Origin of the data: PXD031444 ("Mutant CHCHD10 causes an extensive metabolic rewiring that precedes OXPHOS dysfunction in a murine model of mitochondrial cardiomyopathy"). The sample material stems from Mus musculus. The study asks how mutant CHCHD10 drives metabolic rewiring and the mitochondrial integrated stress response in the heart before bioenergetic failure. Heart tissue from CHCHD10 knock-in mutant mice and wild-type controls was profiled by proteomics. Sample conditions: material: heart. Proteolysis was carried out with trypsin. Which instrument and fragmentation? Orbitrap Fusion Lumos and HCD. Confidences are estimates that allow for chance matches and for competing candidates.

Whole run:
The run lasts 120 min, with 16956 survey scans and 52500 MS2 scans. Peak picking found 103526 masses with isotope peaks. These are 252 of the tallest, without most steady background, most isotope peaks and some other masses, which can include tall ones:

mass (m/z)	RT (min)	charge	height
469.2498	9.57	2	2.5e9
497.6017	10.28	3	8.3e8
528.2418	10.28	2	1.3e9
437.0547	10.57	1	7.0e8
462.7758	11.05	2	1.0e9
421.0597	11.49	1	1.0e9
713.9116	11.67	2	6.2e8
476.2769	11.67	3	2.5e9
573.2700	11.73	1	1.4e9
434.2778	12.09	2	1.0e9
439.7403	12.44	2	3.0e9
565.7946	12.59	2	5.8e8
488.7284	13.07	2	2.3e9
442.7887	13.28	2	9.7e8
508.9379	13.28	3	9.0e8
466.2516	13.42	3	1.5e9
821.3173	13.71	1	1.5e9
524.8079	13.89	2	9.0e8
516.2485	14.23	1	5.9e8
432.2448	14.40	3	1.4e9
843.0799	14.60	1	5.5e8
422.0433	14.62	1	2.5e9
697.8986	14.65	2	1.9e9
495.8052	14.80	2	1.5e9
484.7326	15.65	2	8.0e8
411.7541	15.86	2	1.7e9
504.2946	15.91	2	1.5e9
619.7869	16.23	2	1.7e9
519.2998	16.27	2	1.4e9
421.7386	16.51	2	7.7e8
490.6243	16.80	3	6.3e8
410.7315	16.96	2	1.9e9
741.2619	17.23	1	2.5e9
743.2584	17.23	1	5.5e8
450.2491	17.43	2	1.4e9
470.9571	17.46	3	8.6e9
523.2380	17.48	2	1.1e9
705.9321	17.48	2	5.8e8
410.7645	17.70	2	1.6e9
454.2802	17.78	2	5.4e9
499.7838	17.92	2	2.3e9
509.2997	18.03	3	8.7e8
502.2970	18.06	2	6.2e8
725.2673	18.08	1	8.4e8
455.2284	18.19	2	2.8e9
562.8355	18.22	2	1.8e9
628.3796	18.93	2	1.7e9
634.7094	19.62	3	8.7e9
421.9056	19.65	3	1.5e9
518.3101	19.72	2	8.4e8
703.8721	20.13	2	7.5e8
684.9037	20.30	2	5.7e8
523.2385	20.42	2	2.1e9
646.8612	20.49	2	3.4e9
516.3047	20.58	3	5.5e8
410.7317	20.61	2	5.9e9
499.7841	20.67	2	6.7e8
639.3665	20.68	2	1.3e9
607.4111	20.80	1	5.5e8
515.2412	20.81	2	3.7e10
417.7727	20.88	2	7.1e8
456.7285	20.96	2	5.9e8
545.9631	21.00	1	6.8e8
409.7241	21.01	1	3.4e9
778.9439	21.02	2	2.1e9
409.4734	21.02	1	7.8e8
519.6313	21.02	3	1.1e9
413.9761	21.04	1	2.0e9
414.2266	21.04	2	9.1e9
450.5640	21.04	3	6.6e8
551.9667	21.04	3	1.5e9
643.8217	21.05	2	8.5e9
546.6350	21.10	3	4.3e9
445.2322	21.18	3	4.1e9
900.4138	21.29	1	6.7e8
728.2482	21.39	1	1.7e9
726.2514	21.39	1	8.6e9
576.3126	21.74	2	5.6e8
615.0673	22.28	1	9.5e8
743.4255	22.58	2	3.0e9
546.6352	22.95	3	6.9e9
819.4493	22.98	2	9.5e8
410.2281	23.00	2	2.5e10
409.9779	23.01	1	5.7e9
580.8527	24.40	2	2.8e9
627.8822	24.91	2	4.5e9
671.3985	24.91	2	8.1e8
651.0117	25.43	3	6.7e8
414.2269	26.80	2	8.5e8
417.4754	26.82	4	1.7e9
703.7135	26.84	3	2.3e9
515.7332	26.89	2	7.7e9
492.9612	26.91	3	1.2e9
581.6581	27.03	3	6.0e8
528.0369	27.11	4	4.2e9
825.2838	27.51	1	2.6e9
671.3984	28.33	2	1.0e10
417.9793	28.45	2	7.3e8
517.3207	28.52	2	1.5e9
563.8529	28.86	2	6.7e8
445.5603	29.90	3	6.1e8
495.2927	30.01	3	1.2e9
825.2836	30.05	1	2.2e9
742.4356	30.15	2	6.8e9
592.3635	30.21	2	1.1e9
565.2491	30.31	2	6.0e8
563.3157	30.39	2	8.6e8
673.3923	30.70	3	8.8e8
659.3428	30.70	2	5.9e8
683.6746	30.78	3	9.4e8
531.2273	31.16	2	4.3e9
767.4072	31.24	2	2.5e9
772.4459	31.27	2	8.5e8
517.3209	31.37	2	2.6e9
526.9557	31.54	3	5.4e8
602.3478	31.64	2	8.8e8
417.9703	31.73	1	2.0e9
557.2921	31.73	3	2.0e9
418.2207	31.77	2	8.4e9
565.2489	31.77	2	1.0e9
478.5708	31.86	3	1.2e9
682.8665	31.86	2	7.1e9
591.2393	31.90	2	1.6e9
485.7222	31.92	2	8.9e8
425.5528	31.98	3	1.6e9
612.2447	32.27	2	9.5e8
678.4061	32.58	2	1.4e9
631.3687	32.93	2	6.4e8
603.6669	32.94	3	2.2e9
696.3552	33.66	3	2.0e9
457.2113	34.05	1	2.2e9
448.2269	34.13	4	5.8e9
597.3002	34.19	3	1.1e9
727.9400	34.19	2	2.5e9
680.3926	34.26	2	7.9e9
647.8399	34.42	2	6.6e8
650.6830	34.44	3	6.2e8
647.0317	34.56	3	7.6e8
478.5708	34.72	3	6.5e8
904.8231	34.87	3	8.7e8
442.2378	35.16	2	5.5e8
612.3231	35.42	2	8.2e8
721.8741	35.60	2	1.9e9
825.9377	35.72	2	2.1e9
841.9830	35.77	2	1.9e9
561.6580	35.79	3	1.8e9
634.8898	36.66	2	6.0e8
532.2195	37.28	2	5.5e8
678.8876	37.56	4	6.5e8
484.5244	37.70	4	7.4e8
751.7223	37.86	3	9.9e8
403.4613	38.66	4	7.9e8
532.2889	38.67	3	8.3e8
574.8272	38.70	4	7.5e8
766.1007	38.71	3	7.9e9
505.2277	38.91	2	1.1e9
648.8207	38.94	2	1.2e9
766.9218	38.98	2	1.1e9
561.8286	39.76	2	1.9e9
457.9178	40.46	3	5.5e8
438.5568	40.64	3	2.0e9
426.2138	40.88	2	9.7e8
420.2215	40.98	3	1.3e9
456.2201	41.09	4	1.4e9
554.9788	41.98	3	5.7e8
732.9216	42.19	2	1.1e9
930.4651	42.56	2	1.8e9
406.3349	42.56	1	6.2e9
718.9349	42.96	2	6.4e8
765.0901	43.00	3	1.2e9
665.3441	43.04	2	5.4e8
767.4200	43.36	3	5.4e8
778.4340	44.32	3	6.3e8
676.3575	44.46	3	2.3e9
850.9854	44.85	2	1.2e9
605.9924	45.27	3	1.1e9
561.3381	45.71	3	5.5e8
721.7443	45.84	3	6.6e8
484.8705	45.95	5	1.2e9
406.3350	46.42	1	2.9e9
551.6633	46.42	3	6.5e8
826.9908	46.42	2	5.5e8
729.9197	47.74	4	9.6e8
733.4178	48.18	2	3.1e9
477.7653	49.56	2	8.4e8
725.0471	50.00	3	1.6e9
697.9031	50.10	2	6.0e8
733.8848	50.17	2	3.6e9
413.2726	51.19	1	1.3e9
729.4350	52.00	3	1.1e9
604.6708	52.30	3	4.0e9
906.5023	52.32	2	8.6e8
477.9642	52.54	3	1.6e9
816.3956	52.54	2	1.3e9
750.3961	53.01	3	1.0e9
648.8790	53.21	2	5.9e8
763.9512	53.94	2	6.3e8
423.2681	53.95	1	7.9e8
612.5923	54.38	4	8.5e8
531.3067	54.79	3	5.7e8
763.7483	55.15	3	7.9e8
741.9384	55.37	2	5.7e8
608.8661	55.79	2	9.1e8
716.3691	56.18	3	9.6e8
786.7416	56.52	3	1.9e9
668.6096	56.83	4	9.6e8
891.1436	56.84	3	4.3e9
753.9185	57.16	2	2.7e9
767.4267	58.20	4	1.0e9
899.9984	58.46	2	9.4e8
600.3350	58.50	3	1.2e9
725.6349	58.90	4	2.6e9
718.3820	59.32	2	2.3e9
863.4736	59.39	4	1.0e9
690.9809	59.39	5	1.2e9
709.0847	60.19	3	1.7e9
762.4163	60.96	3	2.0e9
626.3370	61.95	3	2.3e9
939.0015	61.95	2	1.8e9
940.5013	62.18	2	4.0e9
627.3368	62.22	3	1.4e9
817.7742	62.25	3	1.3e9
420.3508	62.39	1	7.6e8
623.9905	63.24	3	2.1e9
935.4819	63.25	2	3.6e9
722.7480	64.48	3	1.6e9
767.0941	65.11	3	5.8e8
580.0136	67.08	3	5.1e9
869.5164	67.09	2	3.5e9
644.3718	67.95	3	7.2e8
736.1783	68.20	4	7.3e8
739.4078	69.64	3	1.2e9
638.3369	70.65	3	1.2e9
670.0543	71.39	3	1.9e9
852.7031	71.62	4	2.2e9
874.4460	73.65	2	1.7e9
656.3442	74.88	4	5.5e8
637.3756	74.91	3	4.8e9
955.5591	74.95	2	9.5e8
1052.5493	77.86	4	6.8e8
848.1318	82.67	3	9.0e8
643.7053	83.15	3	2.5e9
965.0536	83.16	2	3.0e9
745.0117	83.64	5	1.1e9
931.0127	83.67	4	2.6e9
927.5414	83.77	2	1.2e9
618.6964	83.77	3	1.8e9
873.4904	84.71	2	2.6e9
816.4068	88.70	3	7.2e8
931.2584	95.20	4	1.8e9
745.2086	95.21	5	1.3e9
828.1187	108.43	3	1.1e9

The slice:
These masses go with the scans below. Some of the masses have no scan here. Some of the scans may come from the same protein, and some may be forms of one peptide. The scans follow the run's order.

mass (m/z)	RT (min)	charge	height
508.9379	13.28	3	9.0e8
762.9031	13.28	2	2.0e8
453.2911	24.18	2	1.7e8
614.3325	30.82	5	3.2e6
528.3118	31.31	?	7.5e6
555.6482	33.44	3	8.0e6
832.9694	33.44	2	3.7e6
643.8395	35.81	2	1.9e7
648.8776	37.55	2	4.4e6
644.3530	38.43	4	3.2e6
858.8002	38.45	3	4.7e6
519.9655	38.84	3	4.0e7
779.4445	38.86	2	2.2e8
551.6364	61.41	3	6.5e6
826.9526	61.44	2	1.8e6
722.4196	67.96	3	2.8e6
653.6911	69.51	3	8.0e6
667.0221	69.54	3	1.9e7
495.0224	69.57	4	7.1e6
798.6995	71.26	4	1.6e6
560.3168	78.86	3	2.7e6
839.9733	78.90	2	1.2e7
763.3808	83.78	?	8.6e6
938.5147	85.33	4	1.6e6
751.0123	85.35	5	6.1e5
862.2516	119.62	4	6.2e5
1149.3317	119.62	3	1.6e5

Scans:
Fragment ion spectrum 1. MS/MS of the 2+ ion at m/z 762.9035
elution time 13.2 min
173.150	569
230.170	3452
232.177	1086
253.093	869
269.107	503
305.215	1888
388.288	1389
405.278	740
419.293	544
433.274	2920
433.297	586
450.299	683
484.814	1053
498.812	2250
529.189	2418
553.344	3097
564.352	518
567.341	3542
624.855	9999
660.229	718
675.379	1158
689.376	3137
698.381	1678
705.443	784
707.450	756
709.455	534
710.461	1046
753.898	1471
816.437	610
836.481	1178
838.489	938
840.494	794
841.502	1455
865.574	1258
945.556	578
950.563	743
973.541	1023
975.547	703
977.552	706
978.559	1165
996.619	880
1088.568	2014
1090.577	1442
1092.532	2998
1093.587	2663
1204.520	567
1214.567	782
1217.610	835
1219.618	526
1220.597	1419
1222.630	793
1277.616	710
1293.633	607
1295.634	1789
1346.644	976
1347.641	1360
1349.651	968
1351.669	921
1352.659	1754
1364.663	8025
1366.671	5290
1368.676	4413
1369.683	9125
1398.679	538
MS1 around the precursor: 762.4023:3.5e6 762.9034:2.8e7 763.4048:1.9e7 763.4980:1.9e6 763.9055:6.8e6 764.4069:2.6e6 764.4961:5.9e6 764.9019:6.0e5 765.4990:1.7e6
Peak identities: y4+ 529.189; y5+ +M 660.229; y6+ +K(tmtpro) 1092.532; b1+ +(tmtpro)-Q 433.274; b2+ +K(tmtpro) 865.574; b3+ +M 996.619; b4++ +H 567.341; b5++ +D 624.855; b6++ +E 689.376; a1+ 405.278; parent-H2O++ 753.898; int(K(tmtpro)MHD) 816.437; intact tag 305.215
Proposed peptides:
* (tmtpro)-QK(tmtpro)MHDEE: 98%
From: Uncharacterized protein (Q61931)

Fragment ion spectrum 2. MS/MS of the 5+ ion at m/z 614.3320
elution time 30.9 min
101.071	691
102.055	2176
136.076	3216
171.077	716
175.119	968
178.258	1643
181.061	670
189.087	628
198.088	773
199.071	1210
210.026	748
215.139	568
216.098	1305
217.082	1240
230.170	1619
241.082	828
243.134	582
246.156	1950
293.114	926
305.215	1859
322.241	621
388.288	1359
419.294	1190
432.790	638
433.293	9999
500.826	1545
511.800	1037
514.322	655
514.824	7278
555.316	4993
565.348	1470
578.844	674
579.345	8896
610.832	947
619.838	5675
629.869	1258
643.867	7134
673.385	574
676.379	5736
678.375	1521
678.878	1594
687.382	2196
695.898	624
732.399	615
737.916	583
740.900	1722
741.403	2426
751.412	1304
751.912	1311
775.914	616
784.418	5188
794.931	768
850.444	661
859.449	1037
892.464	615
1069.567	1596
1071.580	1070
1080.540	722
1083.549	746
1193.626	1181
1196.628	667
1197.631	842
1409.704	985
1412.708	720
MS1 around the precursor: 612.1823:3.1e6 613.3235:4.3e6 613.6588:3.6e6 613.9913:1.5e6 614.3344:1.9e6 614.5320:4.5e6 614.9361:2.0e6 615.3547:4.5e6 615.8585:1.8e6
Peak identities: y1+ +R 175.119; y7++ 555.316; y8++ +E 619.838; y9++ +L 676.379; y10++ +E 740.900; b2++ +(tmtpro)-QK(tmtpro) 433.293; b3++ +Y 514.824; b4++ +E 579.345; b5++ +E 643.867; y8-H2O++ 610.832; b9-NH3++ 850.444; int(ES-CO) 189.087; int(SQ-H2O) 198.088; int(ES-H2O) 199.071; int(EL-CO) 215.139; int(SQ) 216.098; int(ES) 217.082; int(EL) 243.134; int(YE) 293.114; Q immonium 101.071; E immonium 102.055; Y immonium 136.076; intact tag 305.215; y10++ isotope 741.403
Proposed peptides:
* (tmtpro)-QK(tmtpro)YEETQ(deam)AELEASQK(tmtpro)ESR: 60%
* (tmtpro)-QK(tmtpro)YEETQAELEASQK(tmtpro)ESR isolated at M+1: 30%
Deamidation and a 13C precursor both add about 1 Da.
From: Myosin-4 (Myh4, Q5SX39)

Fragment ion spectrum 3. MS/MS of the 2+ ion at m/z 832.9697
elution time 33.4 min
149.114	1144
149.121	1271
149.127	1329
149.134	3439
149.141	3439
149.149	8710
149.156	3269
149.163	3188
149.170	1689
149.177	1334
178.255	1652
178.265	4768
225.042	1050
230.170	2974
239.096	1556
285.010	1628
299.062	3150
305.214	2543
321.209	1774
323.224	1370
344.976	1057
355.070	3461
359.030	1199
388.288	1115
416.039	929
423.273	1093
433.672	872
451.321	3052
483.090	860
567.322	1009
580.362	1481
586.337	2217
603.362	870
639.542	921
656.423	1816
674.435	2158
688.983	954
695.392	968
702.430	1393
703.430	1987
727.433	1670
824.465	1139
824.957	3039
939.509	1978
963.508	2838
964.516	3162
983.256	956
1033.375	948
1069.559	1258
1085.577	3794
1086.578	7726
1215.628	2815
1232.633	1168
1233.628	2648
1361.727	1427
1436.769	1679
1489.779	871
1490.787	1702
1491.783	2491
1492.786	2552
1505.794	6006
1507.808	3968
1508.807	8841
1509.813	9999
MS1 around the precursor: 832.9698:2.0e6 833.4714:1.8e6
Peak identities: y1+ +K(tmtpro) 451.321; y2+ +E 580.362; y3+ +D 695.392; y6+ +PGN 963.508; b5+ 603.362; b6+ +V 702.430; b10+ 1085.577; b4-NH3+ 423.273; b5-NH3+ 586.337; a6+ 674.435; intact tag 305.214; y6+ isotope 964.516
Proposed peptides:
* RAVLYVPGNDEK(tmtpro): 90%
From: Citramalyl-CoA lyase, mitochondrial (Clybl, Q8R4N0)

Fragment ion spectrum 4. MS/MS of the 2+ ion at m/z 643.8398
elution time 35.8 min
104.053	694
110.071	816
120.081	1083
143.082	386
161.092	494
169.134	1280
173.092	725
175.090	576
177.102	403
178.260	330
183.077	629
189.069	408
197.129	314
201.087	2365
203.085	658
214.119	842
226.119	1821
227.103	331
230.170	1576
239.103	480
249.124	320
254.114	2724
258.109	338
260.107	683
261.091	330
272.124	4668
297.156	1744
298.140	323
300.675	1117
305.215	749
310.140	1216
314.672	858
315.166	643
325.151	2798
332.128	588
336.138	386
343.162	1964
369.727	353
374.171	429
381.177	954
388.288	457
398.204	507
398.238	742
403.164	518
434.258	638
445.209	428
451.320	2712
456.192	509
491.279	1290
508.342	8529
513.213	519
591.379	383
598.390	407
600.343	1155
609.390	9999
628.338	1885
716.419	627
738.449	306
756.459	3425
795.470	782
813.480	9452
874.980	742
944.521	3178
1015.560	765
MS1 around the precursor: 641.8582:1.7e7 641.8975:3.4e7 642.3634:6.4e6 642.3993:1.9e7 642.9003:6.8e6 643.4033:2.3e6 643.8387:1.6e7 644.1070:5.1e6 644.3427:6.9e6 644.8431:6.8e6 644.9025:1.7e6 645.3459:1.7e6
Peak identities: y1+ +K(tmtpro) 451.320; y2+ +G 508.342; y3+ +T 609.390; y4+ +F 756.459; y5+ +G 813.480; y6+ +M 944.521; y7+ +A 1015.560; b2+ +EA 201.087; b3+ +A 272.124; b4+ +A 343.162; y3-H2O+ 591.379; y4-H2O+ 738.449; y5-H2O+ 795.470; y5-H2O++ 398.238; b2-H2O+ 183.077; b3-H2O+ 254.114; b4-H2O+ 325.151; b5-H2O+ 456.192; b6-H2O+ 513.213; a2+ 173.092; a4+ 315.166; int(AA) 143.082; int(AM-CO) 175.090; int(MG) 189.069; int(AM) 203.085; int(AAA) 214.119; int(FT) 249.124; int(AMG) 260.107; int(MGF) 336.138; M immonium 104.053; F immonium 120.081; intact tag 305.215
Proposed peptides:
* EAAAMGFTGK(tmtpro): 99%
From: Citramalyl-CoA lyase, mitochondrial (Clybl, Q8R4N0)

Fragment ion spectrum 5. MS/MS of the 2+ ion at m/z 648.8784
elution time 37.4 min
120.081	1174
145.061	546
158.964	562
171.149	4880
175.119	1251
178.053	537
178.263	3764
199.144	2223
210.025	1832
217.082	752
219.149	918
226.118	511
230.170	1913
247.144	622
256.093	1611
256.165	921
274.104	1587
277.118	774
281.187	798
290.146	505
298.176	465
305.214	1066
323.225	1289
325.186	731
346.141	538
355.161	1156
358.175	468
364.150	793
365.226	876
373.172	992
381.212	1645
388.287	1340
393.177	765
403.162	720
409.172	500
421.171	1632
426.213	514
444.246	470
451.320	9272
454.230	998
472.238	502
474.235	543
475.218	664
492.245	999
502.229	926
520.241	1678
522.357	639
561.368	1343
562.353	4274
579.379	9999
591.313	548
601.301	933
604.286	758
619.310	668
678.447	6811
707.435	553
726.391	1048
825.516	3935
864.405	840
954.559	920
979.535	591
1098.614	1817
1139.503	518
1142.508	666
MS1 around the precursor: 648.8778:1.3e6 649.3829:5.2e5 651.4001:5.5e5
Peak identities: y1+ +K(tmtpro) 451.320; y2+ +Q 579.379; y3+ +V 678.447; y4+ +F 825.516; y5+ +E 954.559; y7+ +GS 1098.614; b2+ +VV 199.144; b3+ +G 256.165; b5+ +SE 472.238; b6+ +F 619.310; y2-H2O+ 561.368; y2-NH3+ 562.353; b4-H2O+ 325.186; b5-H2O+ 454.230; b6-H2O+ 601.301; a2+ 171.149; a5+ 444.246; a6+ 591.313; int(GS) 145.061; int(SE) 217.082; int(FV-CO) 219.149; int(FV) 247.144; int(GSE-H2O) 256.093; int(GSE) 274.104; int(EF) 277.118; int(SEF-H2O) 346.141; int(SEF) 364.150; int(VGSE) 373.172; int(GSEF) 421.171; F immonium 120.081; intact tag 305.214
Proposed peptides:
* VVGSEFVQK(tmtpro): 99%
From: 26S proteasome regulatory subunit 6B (Psmc4, P54775)

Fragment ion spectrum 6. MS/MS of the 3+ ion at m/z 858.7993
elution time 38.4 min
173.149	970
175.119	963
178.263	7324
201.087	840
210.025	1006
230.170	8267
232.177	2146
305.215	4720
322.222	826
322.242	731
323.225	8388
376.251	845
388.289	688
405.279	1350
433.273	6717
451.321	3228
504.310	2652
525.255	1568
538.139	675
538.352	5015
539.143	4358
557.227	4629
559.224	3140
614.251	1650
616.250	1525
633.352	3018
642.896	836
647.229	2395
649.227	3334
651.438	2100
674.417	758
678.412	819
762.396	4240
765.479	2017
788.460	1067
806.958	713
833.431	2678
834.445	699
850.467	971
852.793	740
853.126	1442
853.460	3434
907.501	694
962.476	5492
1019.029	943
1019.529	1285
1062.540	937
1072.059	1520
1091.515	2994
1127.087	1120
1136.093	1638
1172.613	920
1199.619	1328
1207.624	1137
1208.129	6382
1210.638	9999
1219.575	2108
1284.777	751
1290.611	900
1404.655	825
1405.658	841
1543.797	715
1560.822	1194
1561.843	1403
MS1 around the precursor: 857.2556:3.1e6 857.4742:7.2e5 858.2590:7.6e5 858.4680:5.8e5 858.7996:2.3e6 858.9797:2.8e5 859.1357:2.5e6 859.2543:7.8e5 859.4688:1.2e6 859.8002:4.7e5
Peak identities: y1+ +R 175.119; b1+ +(tmtpro)-Q 433.273; b2+ +A 504.310; b3+ +E 633.352; b4+ +E 762.396; b5+ +A 833.431; b6+ +E 962.476; b7+ +E 1091.515; b8+ +Q 1219.575; a1+ 405.279; intact tag 305.215
Proposed peptides:
* (tmtpro)-QAEEAEEQSNVNLAK(tmtpro)FR isolated at M+3: 98%
From: Myosin-4 (Myh4, Q5SX39) (or a close relative)

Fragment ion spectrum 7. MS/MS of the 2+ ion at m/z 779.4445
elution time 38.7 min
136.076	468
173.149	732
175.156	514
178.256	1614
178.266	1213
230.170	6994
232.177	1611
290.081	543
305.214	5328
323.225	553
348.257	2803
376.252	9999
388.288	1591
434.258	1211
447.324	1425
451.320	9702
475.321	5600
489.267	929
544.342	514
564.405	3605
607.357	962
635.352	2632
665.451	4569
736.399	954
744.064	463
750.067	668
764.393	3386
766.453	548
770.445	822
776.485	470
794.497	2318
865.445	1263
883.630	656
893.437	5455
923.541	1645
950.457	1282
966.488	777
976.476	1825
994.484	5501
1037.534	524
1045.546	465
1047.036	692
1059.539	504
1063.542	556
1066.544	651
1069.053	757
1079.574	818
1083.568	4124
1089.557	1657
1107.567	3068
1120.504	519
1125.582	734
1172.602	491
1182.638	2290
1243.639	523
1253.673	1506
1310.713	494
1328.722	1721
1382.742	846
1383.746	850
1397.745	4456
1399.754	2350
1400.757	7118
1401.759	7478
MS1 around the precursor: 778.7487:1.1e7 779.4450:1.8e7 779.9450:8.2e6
Peak identities: y1+ +K(tmtpro) 451.320; y2+ +L 564.405; y3+ +T 665.451; y4+ +E 794.497; y5+ +E 923.541; y6+ +C(cam) 1083.568; y7+ +V 1182.638; b1+ +(tmtpro)-A 376.252; b2+ +V 475.321; b3+ +C(cam) 635.352; b4+ +E 764.393; b5+ +E 893.437; b6+ +T 994.484; b7+ +L 1107.567; y4-H2O+ 776.485; y6-NH3+ 1066.544; b6-H2O+ 976.476; b7-H2O+ 1089.557; a1+ 348.257; a2+ 447.324; a3+ 607.357; a4+ 736.399; a5+ 865.445; a6+ 966.488; a7+ 1079.574; parent-H2O++ 770.445; int(C(cam)E) 290.081; intact tag 305.214
Proposed peptides:
* (tmtpro)-AVC(cam)EETLK(tmtpro): 99%
From: Citramalyl-CoA lyase, mitochondrial (Clybl, Q8R4N0)

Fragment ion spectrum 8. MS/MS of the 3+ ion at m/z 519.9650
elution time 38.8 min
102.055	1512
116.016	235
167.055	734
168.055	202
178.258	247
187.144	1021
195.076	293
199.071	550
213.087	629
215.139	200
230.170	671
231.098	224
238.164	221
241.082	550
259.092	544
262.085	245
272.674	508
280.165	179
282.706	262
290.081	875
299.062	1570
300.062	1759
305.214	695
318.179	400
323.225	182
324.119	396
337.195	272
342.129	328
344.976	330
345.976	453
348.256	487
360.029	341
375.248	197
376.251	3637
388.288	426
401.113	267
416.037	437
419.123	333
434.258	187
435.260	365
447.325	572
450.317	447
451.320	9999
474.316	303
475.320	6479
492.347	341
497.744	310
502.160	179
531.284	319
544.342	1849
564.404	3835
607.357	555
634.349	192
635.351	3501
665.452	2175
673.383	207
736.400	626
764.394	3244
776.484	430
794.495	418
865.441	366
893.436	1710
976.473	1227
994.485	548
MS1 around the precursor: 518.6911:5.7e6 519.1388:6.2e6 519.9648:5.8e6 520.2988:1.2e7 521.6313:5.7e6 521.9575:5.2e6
The same neutral mass as scan 7, at another charge and at about the same time. Recurring here: scan 7's b3+, b4+, b5+, b6+, y1+, y2+, y3+ and y4+.
Peak identities: y1+ +K(tmtpro) 451.320; y2+ +L 564.404; y2++ 282.706; y3+ +T 665.452; y4+ +E 794.495; b1+ +(tmtpro)-A 376.251; b2+ +V 475.320; b3+ +C(cam) 635.351; b4+ +E 764.394; b5+ +E 893.436; b6+ +T 994.485; y4-H2O+ 776.484; b6-H2O+ 976.473; a1+ 348.256; a2+ 447.325; a3+ 607.357; a4+ 736.400; a5+ 865.441; int(TL-CO) 187.144; int(ET-H2O) 213.087; int(TL) 215.139; int(ET) 231.098; int(EE-H2O) 241.082; int(EE) 259.092; int(C(cam)E-CO) 262.085; int(C(cam)E) 290.081; int(C(cam)EE-H2O) 401.113; int(C(cam)EE) 419.123; E immonium 102.055; intact tag 305.214
Proposed peptides:
* (tmtpro)-AVC(cam)EETLK(tmtpro): 99%
From: Citramalyl-CoA lyase, mitochondrial (Clybl, Q8R4N0)

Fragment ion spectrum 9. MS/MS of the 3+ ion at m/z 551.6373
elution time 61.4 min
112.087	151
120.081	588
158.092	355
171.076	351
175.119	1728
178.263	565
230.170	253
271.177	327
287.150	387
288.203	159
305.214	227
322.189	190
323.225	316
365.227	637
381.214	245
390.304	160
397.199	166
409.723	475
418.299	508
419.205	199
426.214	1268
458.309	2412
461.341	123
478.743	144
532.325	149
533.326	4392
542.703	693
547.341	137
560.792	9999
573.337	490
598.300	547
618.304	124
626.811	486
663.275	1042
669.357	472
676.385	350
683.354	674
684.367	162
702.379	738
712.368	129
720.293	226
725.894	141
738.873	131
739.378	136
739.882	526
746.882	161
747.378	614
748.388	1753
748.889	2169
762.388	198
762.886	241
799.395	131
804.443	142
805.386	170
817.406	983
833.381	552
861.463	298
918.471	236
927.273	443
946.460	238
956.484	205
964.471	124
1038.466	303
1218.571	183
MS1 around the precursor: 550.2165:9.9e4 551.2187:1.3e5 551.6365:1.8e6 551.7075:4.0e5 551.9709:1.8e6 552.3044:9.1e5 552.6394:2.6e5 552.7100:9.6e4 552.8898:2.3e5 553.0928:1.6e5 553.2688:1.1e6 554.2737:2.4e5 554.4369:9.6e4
Peak identities: y1+ +R 175.119; y2+ +L 288.203; y4+ +GL 458.309; y5+ +D 573.337; y6+ +E 702.379; y7+ +D 817.406; y9++ +FR 560.792; y10++ +D 618.304; b1+ +(tmtpro)-I 418.299; b2+ +D 533.326; b7++ 598.300; b8++ +G 626.811; b9++ +L 683.354; y1-NH3+ 158.092; y2-NH3+ 271.177; y6-H2O+ 684.367; y7-H2O+ 799.395; y8-NH3+ 956.484; y8-NH3++ 478.743; y10-NH3+ 1218.571; a1+ 390.304; int(DFR) 419.205; R-NH3 immonium 112.087; F immonium 120.081; intact tag 305.214
Proposed peptides:
* (tmtpro)-IDFRDEDGLLR: 99%
From: Citramalyl-CoA lyase, mitochondrial (Clybl, Q8R4N0)

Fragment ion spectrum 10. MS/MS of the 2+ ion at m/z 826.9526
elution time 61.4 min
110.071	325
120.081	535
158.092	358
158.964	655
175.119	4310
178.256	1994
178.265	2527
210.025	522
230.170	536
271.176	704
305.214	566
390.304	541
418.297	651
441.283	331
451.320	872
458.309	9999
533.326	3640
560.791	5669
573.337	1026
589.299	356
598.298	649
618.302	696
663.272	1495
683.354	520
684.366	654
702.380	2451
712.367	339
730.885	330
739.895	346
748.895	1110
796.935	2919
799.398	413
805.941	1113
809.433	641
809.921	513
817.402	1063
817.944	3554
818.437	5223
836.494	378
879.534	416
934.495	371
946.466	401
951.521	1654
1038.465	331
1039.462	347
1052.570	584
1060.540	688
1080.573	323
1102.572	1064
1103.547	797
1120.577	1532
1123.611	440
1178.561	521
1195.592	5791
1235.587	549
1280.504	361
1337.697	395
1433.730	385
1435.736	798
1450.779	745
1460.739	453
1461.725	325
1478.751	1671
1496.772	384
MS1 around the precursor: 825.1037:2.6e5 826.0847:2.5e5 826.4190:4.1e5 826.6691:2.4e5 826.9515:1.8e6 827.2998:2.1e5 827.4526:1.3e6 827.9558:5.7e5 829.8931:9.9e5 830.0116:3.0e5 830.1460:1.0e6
Same neutral mass as scan 9, in a different charge state and at about the same time. Recurring here: scan 9's b9++, y1+, y4+, y5+, y6+, y7+, y9++ and y10++.
Peak identities: y1+ +R 175.119; y4+ +GLL 458.309; y5+ +D 573.337; y6+ +E 702.380; y7+ +D 817.402; y9+ +FR 1120.577; y9++ 560.791; y10++ +D 618.302; b1+ +(tmtpro)-I 418.297; b2+ +D 533.326; b4+ +FR 836.494; b5+ +D 951.521; b6+ +E 1080.573; b7+ +D 1195.592; b7++ 598.298; b9++ +GL 683.354; b10++ +L 739.895; y1-NH3+ 158.092; y2-NH3+ 271.176; y4-NH3+ 441.283; y6-H2O+ 684.366; y7-H2O+ 799.398; y9-H2O+ 1102.572; y9-NH3+ 1103.547; b5-NH3+ 934.495; b7-NH3+ 1178.561; b7-H2O++ 589.299; b10-H2O++ 730.885; a1+ 390.304; a6+ 1052.570; parent-H2O++ 817.944; parent-NH3++ 818.437; F immonium 120.081; intact tag 305.214
Proposed peptides:
* (tmtpro)-IDFRDEDGLLR: 99%
From: Citramalyl-CoA lyase, mitochondrial (Clybl, Q8R4N0)

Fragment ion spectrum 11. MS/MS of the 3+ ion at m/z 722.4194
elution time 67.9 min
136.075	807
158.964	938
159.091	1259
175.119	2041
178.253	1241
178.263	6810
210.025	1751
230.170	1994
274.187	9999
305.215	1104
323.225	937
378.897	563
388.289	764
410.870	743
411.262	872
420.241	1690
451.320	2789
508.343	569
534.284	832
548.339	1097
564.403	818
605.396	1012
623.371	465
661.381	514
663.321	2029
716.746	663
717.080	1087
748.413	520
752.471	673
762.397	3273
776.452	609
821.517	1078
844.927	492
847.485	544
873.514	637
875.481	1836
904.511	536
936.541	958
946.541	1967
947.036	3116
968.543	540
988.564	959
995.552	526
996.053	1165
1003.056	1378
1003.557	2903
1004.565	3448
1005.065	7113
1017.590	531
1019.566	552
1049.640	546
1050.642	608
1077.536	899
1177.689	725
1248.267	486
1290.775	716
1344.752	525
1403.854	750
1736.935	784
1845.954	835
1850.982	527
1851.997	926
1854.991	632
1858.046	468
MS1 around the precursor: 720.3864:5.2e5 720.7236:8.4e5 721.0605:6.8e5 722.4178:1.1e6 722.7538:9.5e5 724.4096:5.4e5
Peak identities: y1+ +R 175.119; y2+ +V 274.187; y4+ +K(tmtpro)D 821.517; y4++ 411.262; y5+ +D 936.541; y6+ +I 1049.640; y7+ +Q 1177.689; y8+ +L 1290.775; y9+ +L 1403.854; y12++ +NEV 873.514; b1+ +(tmtpro)-D 420.241; b2+ +N 534.284; b3+ +E 663.321; b4+ +V 762.397; b5+ +L 875.481; b6+ +L 988.564; b9+ +QID 1344.752; b11++ +K(tmtpro)D 946.541; a5+ 847.485; parent-NH3+++ 716.746; int(IDK(tmtpro)D) 776.452; intact tag 305.215; parent-NH3+++ isotope 717.080; b11++ isotope 947.036; y6+ isotope 1050.642
Proposed peptides:
* (tmtpro)-DNEVLLQIDK(tmtpro)DVR: 99%
From: TBC1 domain family member 13 (Tbc1d13, Q8R3D1)

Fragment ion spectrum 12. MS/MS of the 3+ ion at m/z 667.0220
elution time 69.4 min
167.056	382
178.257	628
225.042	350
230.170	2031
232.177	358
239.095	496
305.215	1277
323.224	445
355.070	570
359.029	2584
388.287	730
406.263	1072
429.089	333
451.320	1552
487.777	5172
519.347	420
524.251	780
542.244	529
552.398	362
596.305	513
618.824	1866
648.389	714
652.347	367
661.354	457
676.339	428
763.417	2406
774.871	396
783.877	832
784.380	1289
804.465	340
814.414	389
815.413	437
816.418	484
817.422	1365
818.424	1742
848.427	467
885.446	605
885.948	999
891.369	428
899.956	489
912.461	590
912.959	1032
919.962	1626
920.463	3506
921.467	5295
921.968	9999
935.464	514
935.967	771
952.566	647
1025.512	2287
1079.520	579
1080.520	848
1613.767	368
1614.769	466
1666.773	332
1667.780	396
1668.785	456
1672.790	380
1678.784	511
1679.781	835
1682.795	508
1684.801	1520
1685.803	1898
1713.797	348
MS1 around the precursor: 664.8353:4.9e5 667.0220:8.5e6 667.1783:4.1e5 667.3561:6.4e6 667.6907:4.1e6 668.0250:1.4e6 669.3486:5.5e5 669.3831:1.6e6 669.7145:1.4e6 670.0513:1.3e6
Peak identities: y1+ +K(tmtpro) 451.320; y6+ 952.566; y8++ +FD(na) 618.824; y9++ +D 676.339; b1+ +(tmtpro)-T 406.263; b2+ +L 519.347; b3+ +E 648.389; b4+ +D 763.417; intact tag 305.215
Proposed peptides:
* (tmtpro)-TLEDFDLGTTEK(tmtpro) plus a sodium ion in place of a proton (+21.982 Da), site not determined: 40%
From: Citramalyl-CoA lyase, mitochondrial (Clybl, Q8R4N0), if the peptide is right

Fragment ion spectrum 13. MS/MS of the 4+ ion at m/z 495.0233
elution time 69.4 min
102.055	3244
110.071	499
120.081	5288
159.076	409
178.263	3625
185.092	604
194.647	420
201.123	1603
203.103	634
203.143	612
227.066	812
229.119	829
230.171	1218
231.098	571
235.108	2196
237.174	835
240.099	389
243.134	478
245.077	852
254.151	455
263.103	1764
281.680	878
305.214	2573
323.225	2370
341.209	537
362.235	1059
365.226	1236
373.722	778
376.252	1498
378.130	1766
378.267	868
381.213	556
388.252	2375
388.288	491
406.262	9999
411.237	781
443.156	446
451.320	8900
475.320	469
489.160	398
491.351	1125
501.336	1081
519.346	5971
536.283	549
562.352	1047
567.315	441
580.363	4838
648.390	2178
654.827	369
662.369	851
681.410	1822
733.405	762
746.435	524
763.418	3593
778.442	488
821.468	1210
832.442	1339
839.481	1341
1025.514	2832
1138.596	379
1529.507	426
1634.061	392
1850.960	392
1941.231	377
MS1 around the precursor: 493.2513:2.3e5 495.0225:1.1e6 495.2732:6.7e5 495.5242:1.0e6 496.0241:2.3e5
Peak identities: y1+ +K(tmtpro) 451.320; y2+ +E 580.363; y3+ +T 681.410; y3++ 341.209; y5+ +GT 839.481; b1+ +(tmtpro)-T 406.262; b2+ +L 519.346; b3+ +E 648.390; b4+ +D 763.418; b6+ +FD 1025.514; b7+ +L 1138.596; y2-H2O+ 562.352; y2-H2O++ 281.680; y5-H2O+ 821.468; y5-H2O++ 411.237; b2-H2O+ 501.336; a1+ 378.267; a2+ 491.351; int(GT) 159.076; int(TT-H2O) 185.092; int(DL-CO) 201.123; int(TT) 203.103; int(ED-H2O) 227.066; int(DL) 229.119; int(TE) 231.098; int(DF-CO) 235.108; int(LE) 243.134; int(ED) 245.077; int(DF) 263.103; int(DFD) 378.130; E immonium 102.055; F immonium 120.081; intact tag 305.214
Proposed peptides:
* (tmtpro)-TLEDFDLGTTEK(tmtpro): 99%
From: Citramalyl-CoA lyase, mitochondrial (Clybl, Q8R4N0)

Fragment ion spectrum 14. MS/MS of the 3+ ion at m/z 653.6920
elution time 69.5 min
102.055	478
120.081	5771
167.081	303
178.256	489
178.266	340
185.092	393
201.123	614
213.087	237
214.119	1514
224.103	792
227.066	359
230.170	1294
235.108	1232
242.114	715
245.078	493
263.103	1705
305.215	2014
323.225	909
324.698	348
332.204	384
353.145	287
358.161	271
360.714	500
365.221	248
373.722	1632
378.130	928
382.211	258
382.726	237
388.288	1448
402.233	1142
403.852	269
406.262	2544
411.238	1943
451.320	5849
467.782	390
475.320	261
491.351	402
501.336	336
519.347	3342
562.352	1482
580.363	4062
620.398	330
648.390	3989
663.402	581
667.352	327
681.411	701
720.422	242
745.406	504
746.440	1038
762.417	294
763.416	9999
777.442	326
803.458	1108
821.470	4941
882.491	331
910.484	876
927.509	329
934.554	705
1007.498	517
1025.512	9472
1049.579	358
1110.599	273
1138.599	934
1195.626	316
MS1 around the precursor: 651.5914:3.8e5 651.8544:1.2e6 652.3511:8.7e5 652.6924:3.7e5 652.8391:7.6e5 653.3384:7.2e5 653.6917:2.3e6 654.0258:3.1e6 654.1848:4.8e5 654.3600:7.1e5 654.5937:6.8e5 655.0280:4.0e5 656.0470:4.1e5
Peak identities: no ion series assigned
Proposed peptides: none found

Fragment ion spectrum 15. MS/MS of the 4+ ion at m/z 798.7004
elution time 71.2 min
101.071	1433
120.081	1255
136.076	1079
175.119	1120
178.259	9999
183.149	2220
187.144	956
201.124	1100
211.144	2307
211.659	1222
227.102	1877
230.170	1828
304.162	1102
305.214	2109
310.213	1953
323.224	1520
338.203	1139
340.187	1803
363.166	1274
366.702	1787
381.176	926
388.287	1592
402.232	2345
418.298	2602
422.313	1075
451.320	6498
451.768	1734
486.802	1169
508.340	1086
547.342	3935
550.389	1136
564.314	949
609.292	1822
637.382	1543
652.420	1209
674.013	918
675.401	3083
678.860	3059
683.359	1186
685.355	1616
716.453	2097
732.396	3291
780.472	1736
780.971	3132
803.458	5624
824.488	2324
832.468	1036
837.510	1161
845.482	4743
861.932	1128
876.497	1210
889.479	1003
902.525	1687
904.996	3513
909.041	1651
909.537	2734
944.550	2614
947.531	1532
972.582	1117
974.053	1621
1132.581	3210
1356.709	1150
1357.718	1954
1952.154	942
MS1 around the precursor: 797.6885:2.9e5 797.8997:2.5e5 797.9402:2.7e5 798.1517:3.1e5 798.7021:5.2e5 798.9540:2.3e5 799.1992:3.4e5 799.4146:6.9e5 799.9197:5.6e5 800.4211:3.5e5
Peak identities: y1+ +R 175.119; y5++ 652.420; y6++ +Q 716.453; y7++ +E 780.971; y8++ +L 837.510; y10++ +GS 909.537; y11++ +E 974.053; b1+ +(tmtpro)-L 418.298; b2+ +E 547.342; b3+ +Q 675.401; b4+ +Q 803.458; b5+ +V 902.525; b7+ +DD 1132.581; b9-H2O+ 1356.709; Q immonium 101.071; intact tag 305.214
Proposed peptides:
* (tmtpro)-LEQQVDDLEGSLEQEK(tmtpro)K(tmtpro)LR + a sodium ion in place of a proton (+21.982 Da) (site open): 45%
* (tmtpro)-LEQQVDDLEGSLEQEK(tmtpro)K(tmtpro)IR and a sodium ion in place of a proton (+21.982 Da), position not fixed by the fragments: 45%
The sequence fits with Ile and with Leu.
From: Myosin-4 (Myh4, Q5SX39) (or a close relative)

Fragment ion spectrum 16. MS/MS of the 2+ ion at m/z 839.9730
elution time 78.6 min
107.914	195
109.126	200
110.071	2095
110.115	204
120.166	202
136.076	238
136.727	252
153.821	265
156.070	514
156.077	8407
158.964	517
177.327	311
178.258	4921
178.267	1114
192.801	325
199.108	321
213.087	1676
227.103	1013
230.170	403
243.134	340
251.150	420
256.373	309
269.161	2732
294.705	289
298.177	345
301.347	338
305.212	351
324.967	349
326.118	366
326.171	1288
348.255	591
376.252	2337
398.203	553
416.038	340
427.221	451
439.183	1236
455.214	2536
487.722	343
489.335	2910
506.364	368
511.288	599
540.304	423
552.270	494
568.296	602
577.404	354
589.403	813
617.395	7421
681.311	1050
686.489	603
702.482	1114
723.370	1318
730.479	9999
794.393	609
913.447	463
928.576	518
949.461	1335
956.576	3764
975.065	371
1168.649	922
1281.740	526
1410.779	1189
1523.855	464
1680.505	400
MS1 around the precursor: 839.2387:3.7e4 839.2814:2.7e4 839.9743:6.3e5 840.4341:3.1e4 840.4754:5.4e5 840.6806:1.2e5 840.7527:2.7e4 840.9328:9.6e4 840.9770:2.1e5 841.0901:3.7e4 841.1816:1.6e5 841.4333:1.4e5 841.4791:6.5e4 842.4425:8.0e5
Peak identities: y1+ +H 156.077; y2+ +I 269.161; y3+ +E 398.203; y4+ +L 511.288; y6+ +PD 723.370; y8+ +PE 949.461; b1+ +(tmtpro)-A 376.252; b2+ +L 489.335; b3+ +Q 617.395; b4+ +L 730.479; b6+ +PE 956.576; b8+ +PD 1168.649; b9+ +L 1281.740; b10+ +E 1410.779; b11+ +I 1523.855; y2-H2O+ 251.150; a1+ 348.255; a3+ 589.403; a4+ 702.482; a6+ 928.576; int(PE-CO) 199.108; int(PD) 213.087; int(PE) 227.103; int(LE) 243.134; int(PDL) 326.171; int(PEPD) 439.183; int(EPDL) 455.214; int(PEPDL) 552.270; int(PDLEI) 568.296; int(PEPDLE) 681.311; H immonium 110.071; intact tag 305.212
Proposed peptides:
* (tmtpro)-ALQLPEPDLEIH: 99%
From: Transmembrane protein 126A (Tmem126a, Q9D8Y1)

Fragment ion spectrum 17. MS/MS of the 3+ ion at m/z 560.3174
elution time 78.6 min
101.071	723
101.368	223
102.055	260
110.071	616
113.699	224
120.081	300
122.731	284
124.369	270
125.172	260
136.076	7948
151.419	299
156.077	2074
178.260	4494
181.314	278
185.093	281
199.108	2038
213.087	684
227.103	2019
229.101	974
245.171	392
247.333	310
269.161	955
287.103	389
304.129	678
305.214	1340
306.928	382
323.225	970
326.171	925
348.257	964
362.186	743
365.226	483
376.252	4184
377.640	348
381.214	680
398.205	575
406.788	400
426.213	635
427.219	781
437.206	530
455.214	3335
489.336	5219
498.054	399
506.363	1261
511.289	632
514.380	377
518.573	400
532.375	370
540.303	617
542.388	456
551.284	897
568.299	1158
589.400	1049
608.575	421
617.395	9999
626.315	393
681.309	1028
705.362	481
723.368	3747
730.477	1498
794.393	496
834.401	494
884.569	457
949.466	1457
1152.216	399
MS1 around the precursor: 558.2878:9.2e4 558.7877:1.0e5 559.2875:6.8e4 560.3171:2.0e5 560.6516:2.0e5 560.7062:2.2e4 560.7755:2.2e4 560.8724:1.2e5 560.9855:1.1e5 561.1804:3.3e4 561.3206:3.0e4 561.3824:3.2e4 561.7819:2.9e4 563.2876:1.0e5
Same neutral mass as scan 16, in a different charge state and at about the same time. Shared peaks include that scan's b3+, b4+, y1+, y2+, y3+, y4+, y6+ and y8+.
Peak identities: y1+ +H 156.077; y2+ +I 269.161; y3+ +E 398.205; y4+ +L 511.289; y5+ +D 626.315; y6+ +P 723.368; y6++ 362.186; y8+ +PE 949.466; b1+ +(tmtpro)-A 376.252; b2+ +L 489.336; b3+ +Q 617.395; b4+ +L 730.477; y6-H2O+ 705.362; y7-H2O+ 834.401; a1+ 348.257; a3+ 589.400; int(PD-CO) 185.093; int(PE-CO) 199.108; int(PD) 213.087; int(PE) 227.103; int(PDL) 326.171; int(EPDL) 455.214; int(PDLEI) 568.299; int(PEPDLE) 681.309; Q immonium 101.071; E immonium 102.055; H immonium 110.071; intact tag 305.214
Proposed peptides:
* (tmtpro)-ALQLPEPDLEIH: 99%
From: Transmembrane protein 126A (Tmem126a, Q9D8Y1)

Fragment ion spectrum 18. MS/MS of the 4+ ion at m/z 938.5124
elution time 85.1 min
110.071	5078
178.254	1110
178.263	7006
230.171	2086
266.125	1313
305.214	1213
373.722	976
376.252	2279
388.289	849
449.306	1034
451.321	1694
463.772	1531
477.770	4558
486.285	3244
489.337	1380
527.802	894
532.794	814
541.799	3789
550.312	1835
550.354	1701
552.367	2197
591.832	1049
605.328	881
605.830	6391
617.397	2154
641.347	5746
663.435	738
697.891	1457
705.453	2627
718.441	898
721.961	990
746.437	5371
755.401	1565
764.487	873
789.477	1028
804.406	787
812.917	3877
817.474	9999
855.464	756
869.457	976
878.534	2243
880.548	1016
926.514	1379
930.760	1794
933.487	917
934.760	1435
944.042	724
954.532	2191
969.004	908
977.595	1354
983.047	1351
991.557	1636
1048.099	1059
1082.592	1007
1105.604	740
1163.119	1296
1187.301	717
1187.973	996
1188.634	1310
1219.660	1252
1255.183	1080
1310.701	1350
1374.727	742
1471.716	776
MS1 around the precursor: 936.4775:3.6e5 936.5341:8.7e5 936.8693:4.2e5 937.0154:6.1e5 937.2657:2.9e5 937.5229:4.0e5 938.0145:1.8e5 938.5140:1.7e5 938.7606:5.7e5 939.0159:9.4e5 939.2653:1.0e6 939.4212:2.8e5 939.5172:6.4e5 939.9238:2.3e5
Peak identities: y1+ +K(tmtpro) 451.321; y2+ +T 552.367; y5+ +NTL 880.548; b1+ +(tmtpro)-A 376.252; b2+ +L 489.337; b3+ +Q 617.397; b4+ +E 746.437; b5+ +A 817.474; b6+ +H 954.532; b6++ 477.770; b7+ +Q 1082.592; b7++ 541.799; b8++ +Q 605.830; b7-H2O++ 532.794; a4+ 718.441; a5+ 789.477; int(HQ) 266.125; H immonium 110.071; intact tag 305.214
Proposed peptides:
* (tmtpro)-ALQEAHQQTLDDLQAEEDK(tmtpro)VNTLTK(tmtpro): 90%
From: Myosin-4 (Myh4, Q5SX39) (or a close relative)

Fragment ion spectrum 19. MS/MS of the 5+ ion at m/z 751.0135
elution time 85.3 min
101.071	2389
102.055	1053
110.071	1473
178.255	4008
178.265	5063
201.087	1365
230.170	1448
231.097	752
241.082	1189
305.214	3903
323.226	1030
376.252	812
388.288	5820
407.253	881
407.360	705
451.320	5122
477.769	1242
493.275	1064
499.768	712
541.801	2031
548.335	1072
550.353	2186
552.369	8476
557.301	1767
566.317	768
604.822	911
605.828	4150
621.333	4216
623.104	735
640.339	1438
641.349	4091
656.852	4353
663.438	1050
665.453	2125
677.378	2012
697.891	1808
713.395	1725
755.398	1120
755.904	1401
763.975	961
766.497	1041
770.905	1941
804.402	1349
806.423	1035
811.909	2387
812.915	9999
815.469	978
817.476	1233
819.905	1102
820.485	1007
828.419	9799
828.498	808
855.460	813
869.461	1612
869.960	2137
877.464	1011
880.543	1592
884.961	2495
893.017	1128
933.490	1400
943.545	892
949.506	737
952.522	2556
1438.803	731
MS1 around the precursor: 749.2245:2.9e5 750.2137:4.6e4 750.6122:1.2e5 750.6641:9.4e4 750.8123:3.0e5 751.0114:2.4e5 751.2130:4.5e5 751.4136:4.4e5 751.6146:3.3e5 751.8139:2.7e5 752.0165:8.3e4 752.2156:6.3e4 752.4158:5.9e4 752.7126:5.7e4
Same neutral mass as scan 18, at another charge and at about the same time. The peaks in common include that scan's b1+, b5+, b6++, b7++, b8++, y1+, y2+ and y5+.
Peak identities: y1+ +K(tmtpro) 451.320; y2+ +T 552.369; y3+ +L 665.453; y4+ +T 766.497; y5+ +N 880.543; y8++ +DK(tmtpro)V 763.975; y9++ +E 828.498; y10++ +E 893.017; b1+ +(tmtpro)-A 376.252; b5+ 817.476; b6++ +H 477.769; b7++ +Q 541.801; b8++ +Q 605.828; int(EDK(tmtpro)) 677.378; int(EEDK(tmtpro)) 806.423; Q immonium 101.071; E immonium 102.055; H immonium 110.071; intact tag 305.214
Proposed peptides:
* (tmtpro)-ALQEAHQQTLDDLQAEEDK(tmtpro)VNTLTK(tmtpro): 99%
From: Myosin-4 (Myh4, Q5SX39) (or a close relative)

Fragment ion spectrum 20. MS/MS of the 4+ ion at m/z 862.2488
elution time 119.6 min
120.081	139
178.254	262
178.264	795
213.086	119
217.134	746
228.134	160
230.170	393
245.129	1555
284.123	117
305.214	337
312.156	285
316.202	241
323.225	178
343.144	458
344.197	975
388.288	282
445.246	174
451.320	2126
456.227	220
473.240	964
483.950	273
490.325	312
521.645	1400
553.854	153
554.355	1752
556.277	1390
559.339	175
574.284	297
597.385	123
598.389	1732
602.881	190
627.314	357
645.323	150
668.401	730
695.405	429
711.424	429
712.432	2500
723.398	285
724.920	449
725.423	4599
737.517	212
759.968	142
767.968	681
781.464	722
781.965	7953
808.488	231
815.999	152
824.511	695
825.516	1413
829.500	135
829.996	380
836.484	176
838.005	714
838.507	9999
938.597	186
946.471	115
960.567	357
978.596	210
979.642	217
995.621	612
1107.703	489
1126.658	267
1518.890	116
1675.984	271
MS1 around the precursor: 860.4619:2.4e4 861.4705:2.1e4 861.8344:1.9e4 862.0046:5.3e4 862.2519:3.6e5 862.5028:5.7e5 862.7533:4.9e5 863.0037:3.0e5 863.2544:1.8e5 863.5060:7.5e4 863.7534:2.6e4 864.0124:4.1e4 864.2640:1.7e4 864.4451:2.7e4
Peak identities: y1+ +K(tmtpro) 451.320; y2+ +F 598.389; y3+ +N 712.432; y4+ +L 825.516; y5+ +L 938.597; y6+ +G 995.621; y7+ +M 1126.658; b1+ +(tmtpro)-K(tmtpro) 737.517; b3+ +LE 979.642; b3++ 490.325; b4+ +Q 1107.703; b4++ 554.355; b5++ +P 602.881; b6++ +M 668.401; b7++ +N 725.423; b8++ +L 781.965; b9++ +I 838.507; b11++ +PF 960.567; y3-NH3+ 695.405; y4-NH3+ 808.488; y6-NH3+ 978.596; b9-H2O++ 829.500; b9-NH3++ 829.996; int(PF-CO) 217.134; int(NL) 228.134; int(PF) 245.129; int(PMN) 343.144; int(PFV) 344.197; int(PMNL) 456.227; int(PFVE) 473.240; int(PFVET) 574.284; int(PFVETA) 645.323; F immonium 120.081; intact tag 305.214
Proposed peptides:
* (tmtpro)-K(tmtpro)LEQPMNLIPFVETAMGLLNFK(tmtpro): 99%
From: Citramalyl-CoA lyase, mitochondrial (Clybl, Q8R4N0)

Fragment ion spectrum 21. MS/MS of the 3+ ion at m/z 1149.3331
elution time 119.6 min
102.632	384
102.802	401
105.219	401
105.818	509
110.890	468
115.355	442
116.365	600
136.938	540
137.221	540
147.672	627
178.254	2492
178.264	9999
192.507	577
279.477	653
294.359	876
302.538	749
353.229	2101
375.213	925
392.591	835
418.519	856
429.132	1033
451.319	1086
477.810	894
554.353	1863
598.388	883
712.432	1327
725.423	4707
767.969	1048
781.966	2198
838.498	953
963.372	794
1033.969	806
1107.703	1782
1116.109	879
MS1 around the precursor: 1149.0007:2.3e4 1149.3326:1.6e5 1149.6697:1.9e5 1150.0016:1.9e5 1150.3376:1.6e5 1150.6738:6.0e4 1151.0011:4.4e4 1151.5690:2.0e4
The same neutral mass as scan 20, at another charge and at about the same time. Recurring here: scan 20's b4+, b4++, b7++, b8++, y1+, y2+ and y3+.
Peak identities: y1+ +K(tmtpro) 451.319; y2+ +F 598.388; y3+ +N 712.432; b4+ 1107.703; b4++ 554.353; b7++ +PMN 725.423; b8++ +L 781.966
Proposed peptides:
* (tmtpro)-K(tmtpro)LEQPMNLIPFVETAMGLLNFK(tmtpro): 90%
From: Citramalyl-CoA lyase, mitochondrial (Clybl, Q8R4N0)

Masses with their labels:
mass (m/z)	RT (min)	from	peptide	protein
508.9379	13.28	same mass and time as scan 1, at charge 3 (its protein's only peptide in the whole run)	(tmtpro)-QK(tmtpro)MHDEE	Uncharacterized protein (Q61931) (rests on one peptide)
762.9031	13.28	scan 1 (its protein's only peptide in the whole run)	(tmtpro)-QK(tmtpro)MHDEE	Uncharacterized protein (Q61931) (rests on one peptide)
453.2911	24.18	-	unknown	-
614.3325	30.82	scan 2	(tmtpro)-QK(tmtpro)YEETQ(deam)AELEASQK(tmtpro)ESR (uncertain)	Myh4
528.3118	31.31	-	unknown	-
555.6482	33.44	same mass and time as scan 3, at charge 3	RAVLYVPGNDEK(tmtpro)	Clybl
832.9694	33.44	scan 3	RAVLYVPGNDEK(tmtpro)	Clybl
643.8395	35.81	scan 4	EAAAMGFTGK(tmtpro)	Clybl
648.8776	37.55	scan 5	VVGSEFVQK(tmtpro)	Psmc4
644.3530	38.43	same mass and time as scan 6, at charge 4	(tmtpro)-QAEEAEEQSNVNLAK(tmtpro)FR isolated at M+3	Myh4 (or a close relative)
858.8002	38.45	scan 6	(tmtpro)-QAEEAEEQSNVNLAK(tmtpro)FR isolated at M+3	Myh4 (or a close relative)
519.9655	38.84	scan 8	(tmtpro)-AVC(cam)EETLK(tmtpro)	Clybl
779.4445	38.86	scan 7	(tmtpro)-AVC(cam)EETLK(tmtpro)	Clybl
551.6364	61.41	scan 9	(tmtpro)-IDFRDEDGLLR	Clybl
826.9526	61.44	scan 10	(tmtpro)-IDFRDEDGLLR	Clybl
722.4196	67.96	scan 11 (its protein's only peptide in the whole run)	(tmtpro)-DNEVLLQIDK(tmtpro)DVR	Tbc1d13 (rests on one peptide)
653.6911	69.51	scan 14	unknown	-
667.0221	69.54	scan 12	(tmtpro)-TLEDFDLGTTEK(tmtpro) and a sodium ion in place of a proton (+21.982 Da), position not fixed by the fragments (only a guess)	Clybl, if the peptide is right
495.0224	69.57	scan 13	(tmtpro)-TLEDFDLGTTEK(tmtpro)	Clybl
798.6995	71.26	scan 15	(tmtpro)-LEQQVDDLEGSLEQEK(tmtpro)K(tmtpro)LR plus a sodium ion in place of a proton (+21.982 Da), site not determined (I or L uncertain)	Myh4 (or a close relative)
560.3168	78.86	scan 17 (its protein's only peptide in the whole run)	(tmtpro)-ALQLPEPDLEIH	Tmem126a (rests on one peptide)
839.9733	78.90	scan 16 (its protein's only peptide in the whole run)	(tmtpro)-ALQLPEPDLEIH	Tmem126a (rests on one peptide)
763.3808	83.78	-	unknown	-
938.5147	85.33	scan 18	(tmtpro)-ALQEAHQQTLDDLQAEEDK(tmtpro)VNTLTK(tmtpro)	Myh4 (or a close relative)
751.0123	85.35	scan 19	(tmtpro)-ALQEAHQQTLDDLQAEEDK(tmtpro)VNTLTK(tmtpro)	Myh4 (or a close relative)
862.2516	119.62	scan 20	(tmtpro)-K(tmtpro)LEQPMNLIPFVETAMGLLNFK(tmtpro)	Clybl
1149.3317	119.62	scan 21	(tmtpro)-K(tmtpro)LEQPMNLIPFVETAMGLLNFK(tmtpro)	Clybl

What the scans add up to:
- Scans 2, 6, 15, 18 and 19: 4 peptides of Myosin-4 (Myh4, Q5SX39). These scans cover residues 1002-1026, 1031-1049, 1462-1479 and 1885-1901 of its 1939 residues. 3 of the peptides could also come from a close relative.
- Scans 3, 4, 7, 8, 9, 10, 13, 20 and 21: 6 peptides of Citramalyl-CoA lyase, mitochondrial (Clybl, Q8R4N0). These scans cover residues 44-55, 91-102, 157-186, 244-254 and 258-267 of its 338 residues. Scan 12 may belong here too.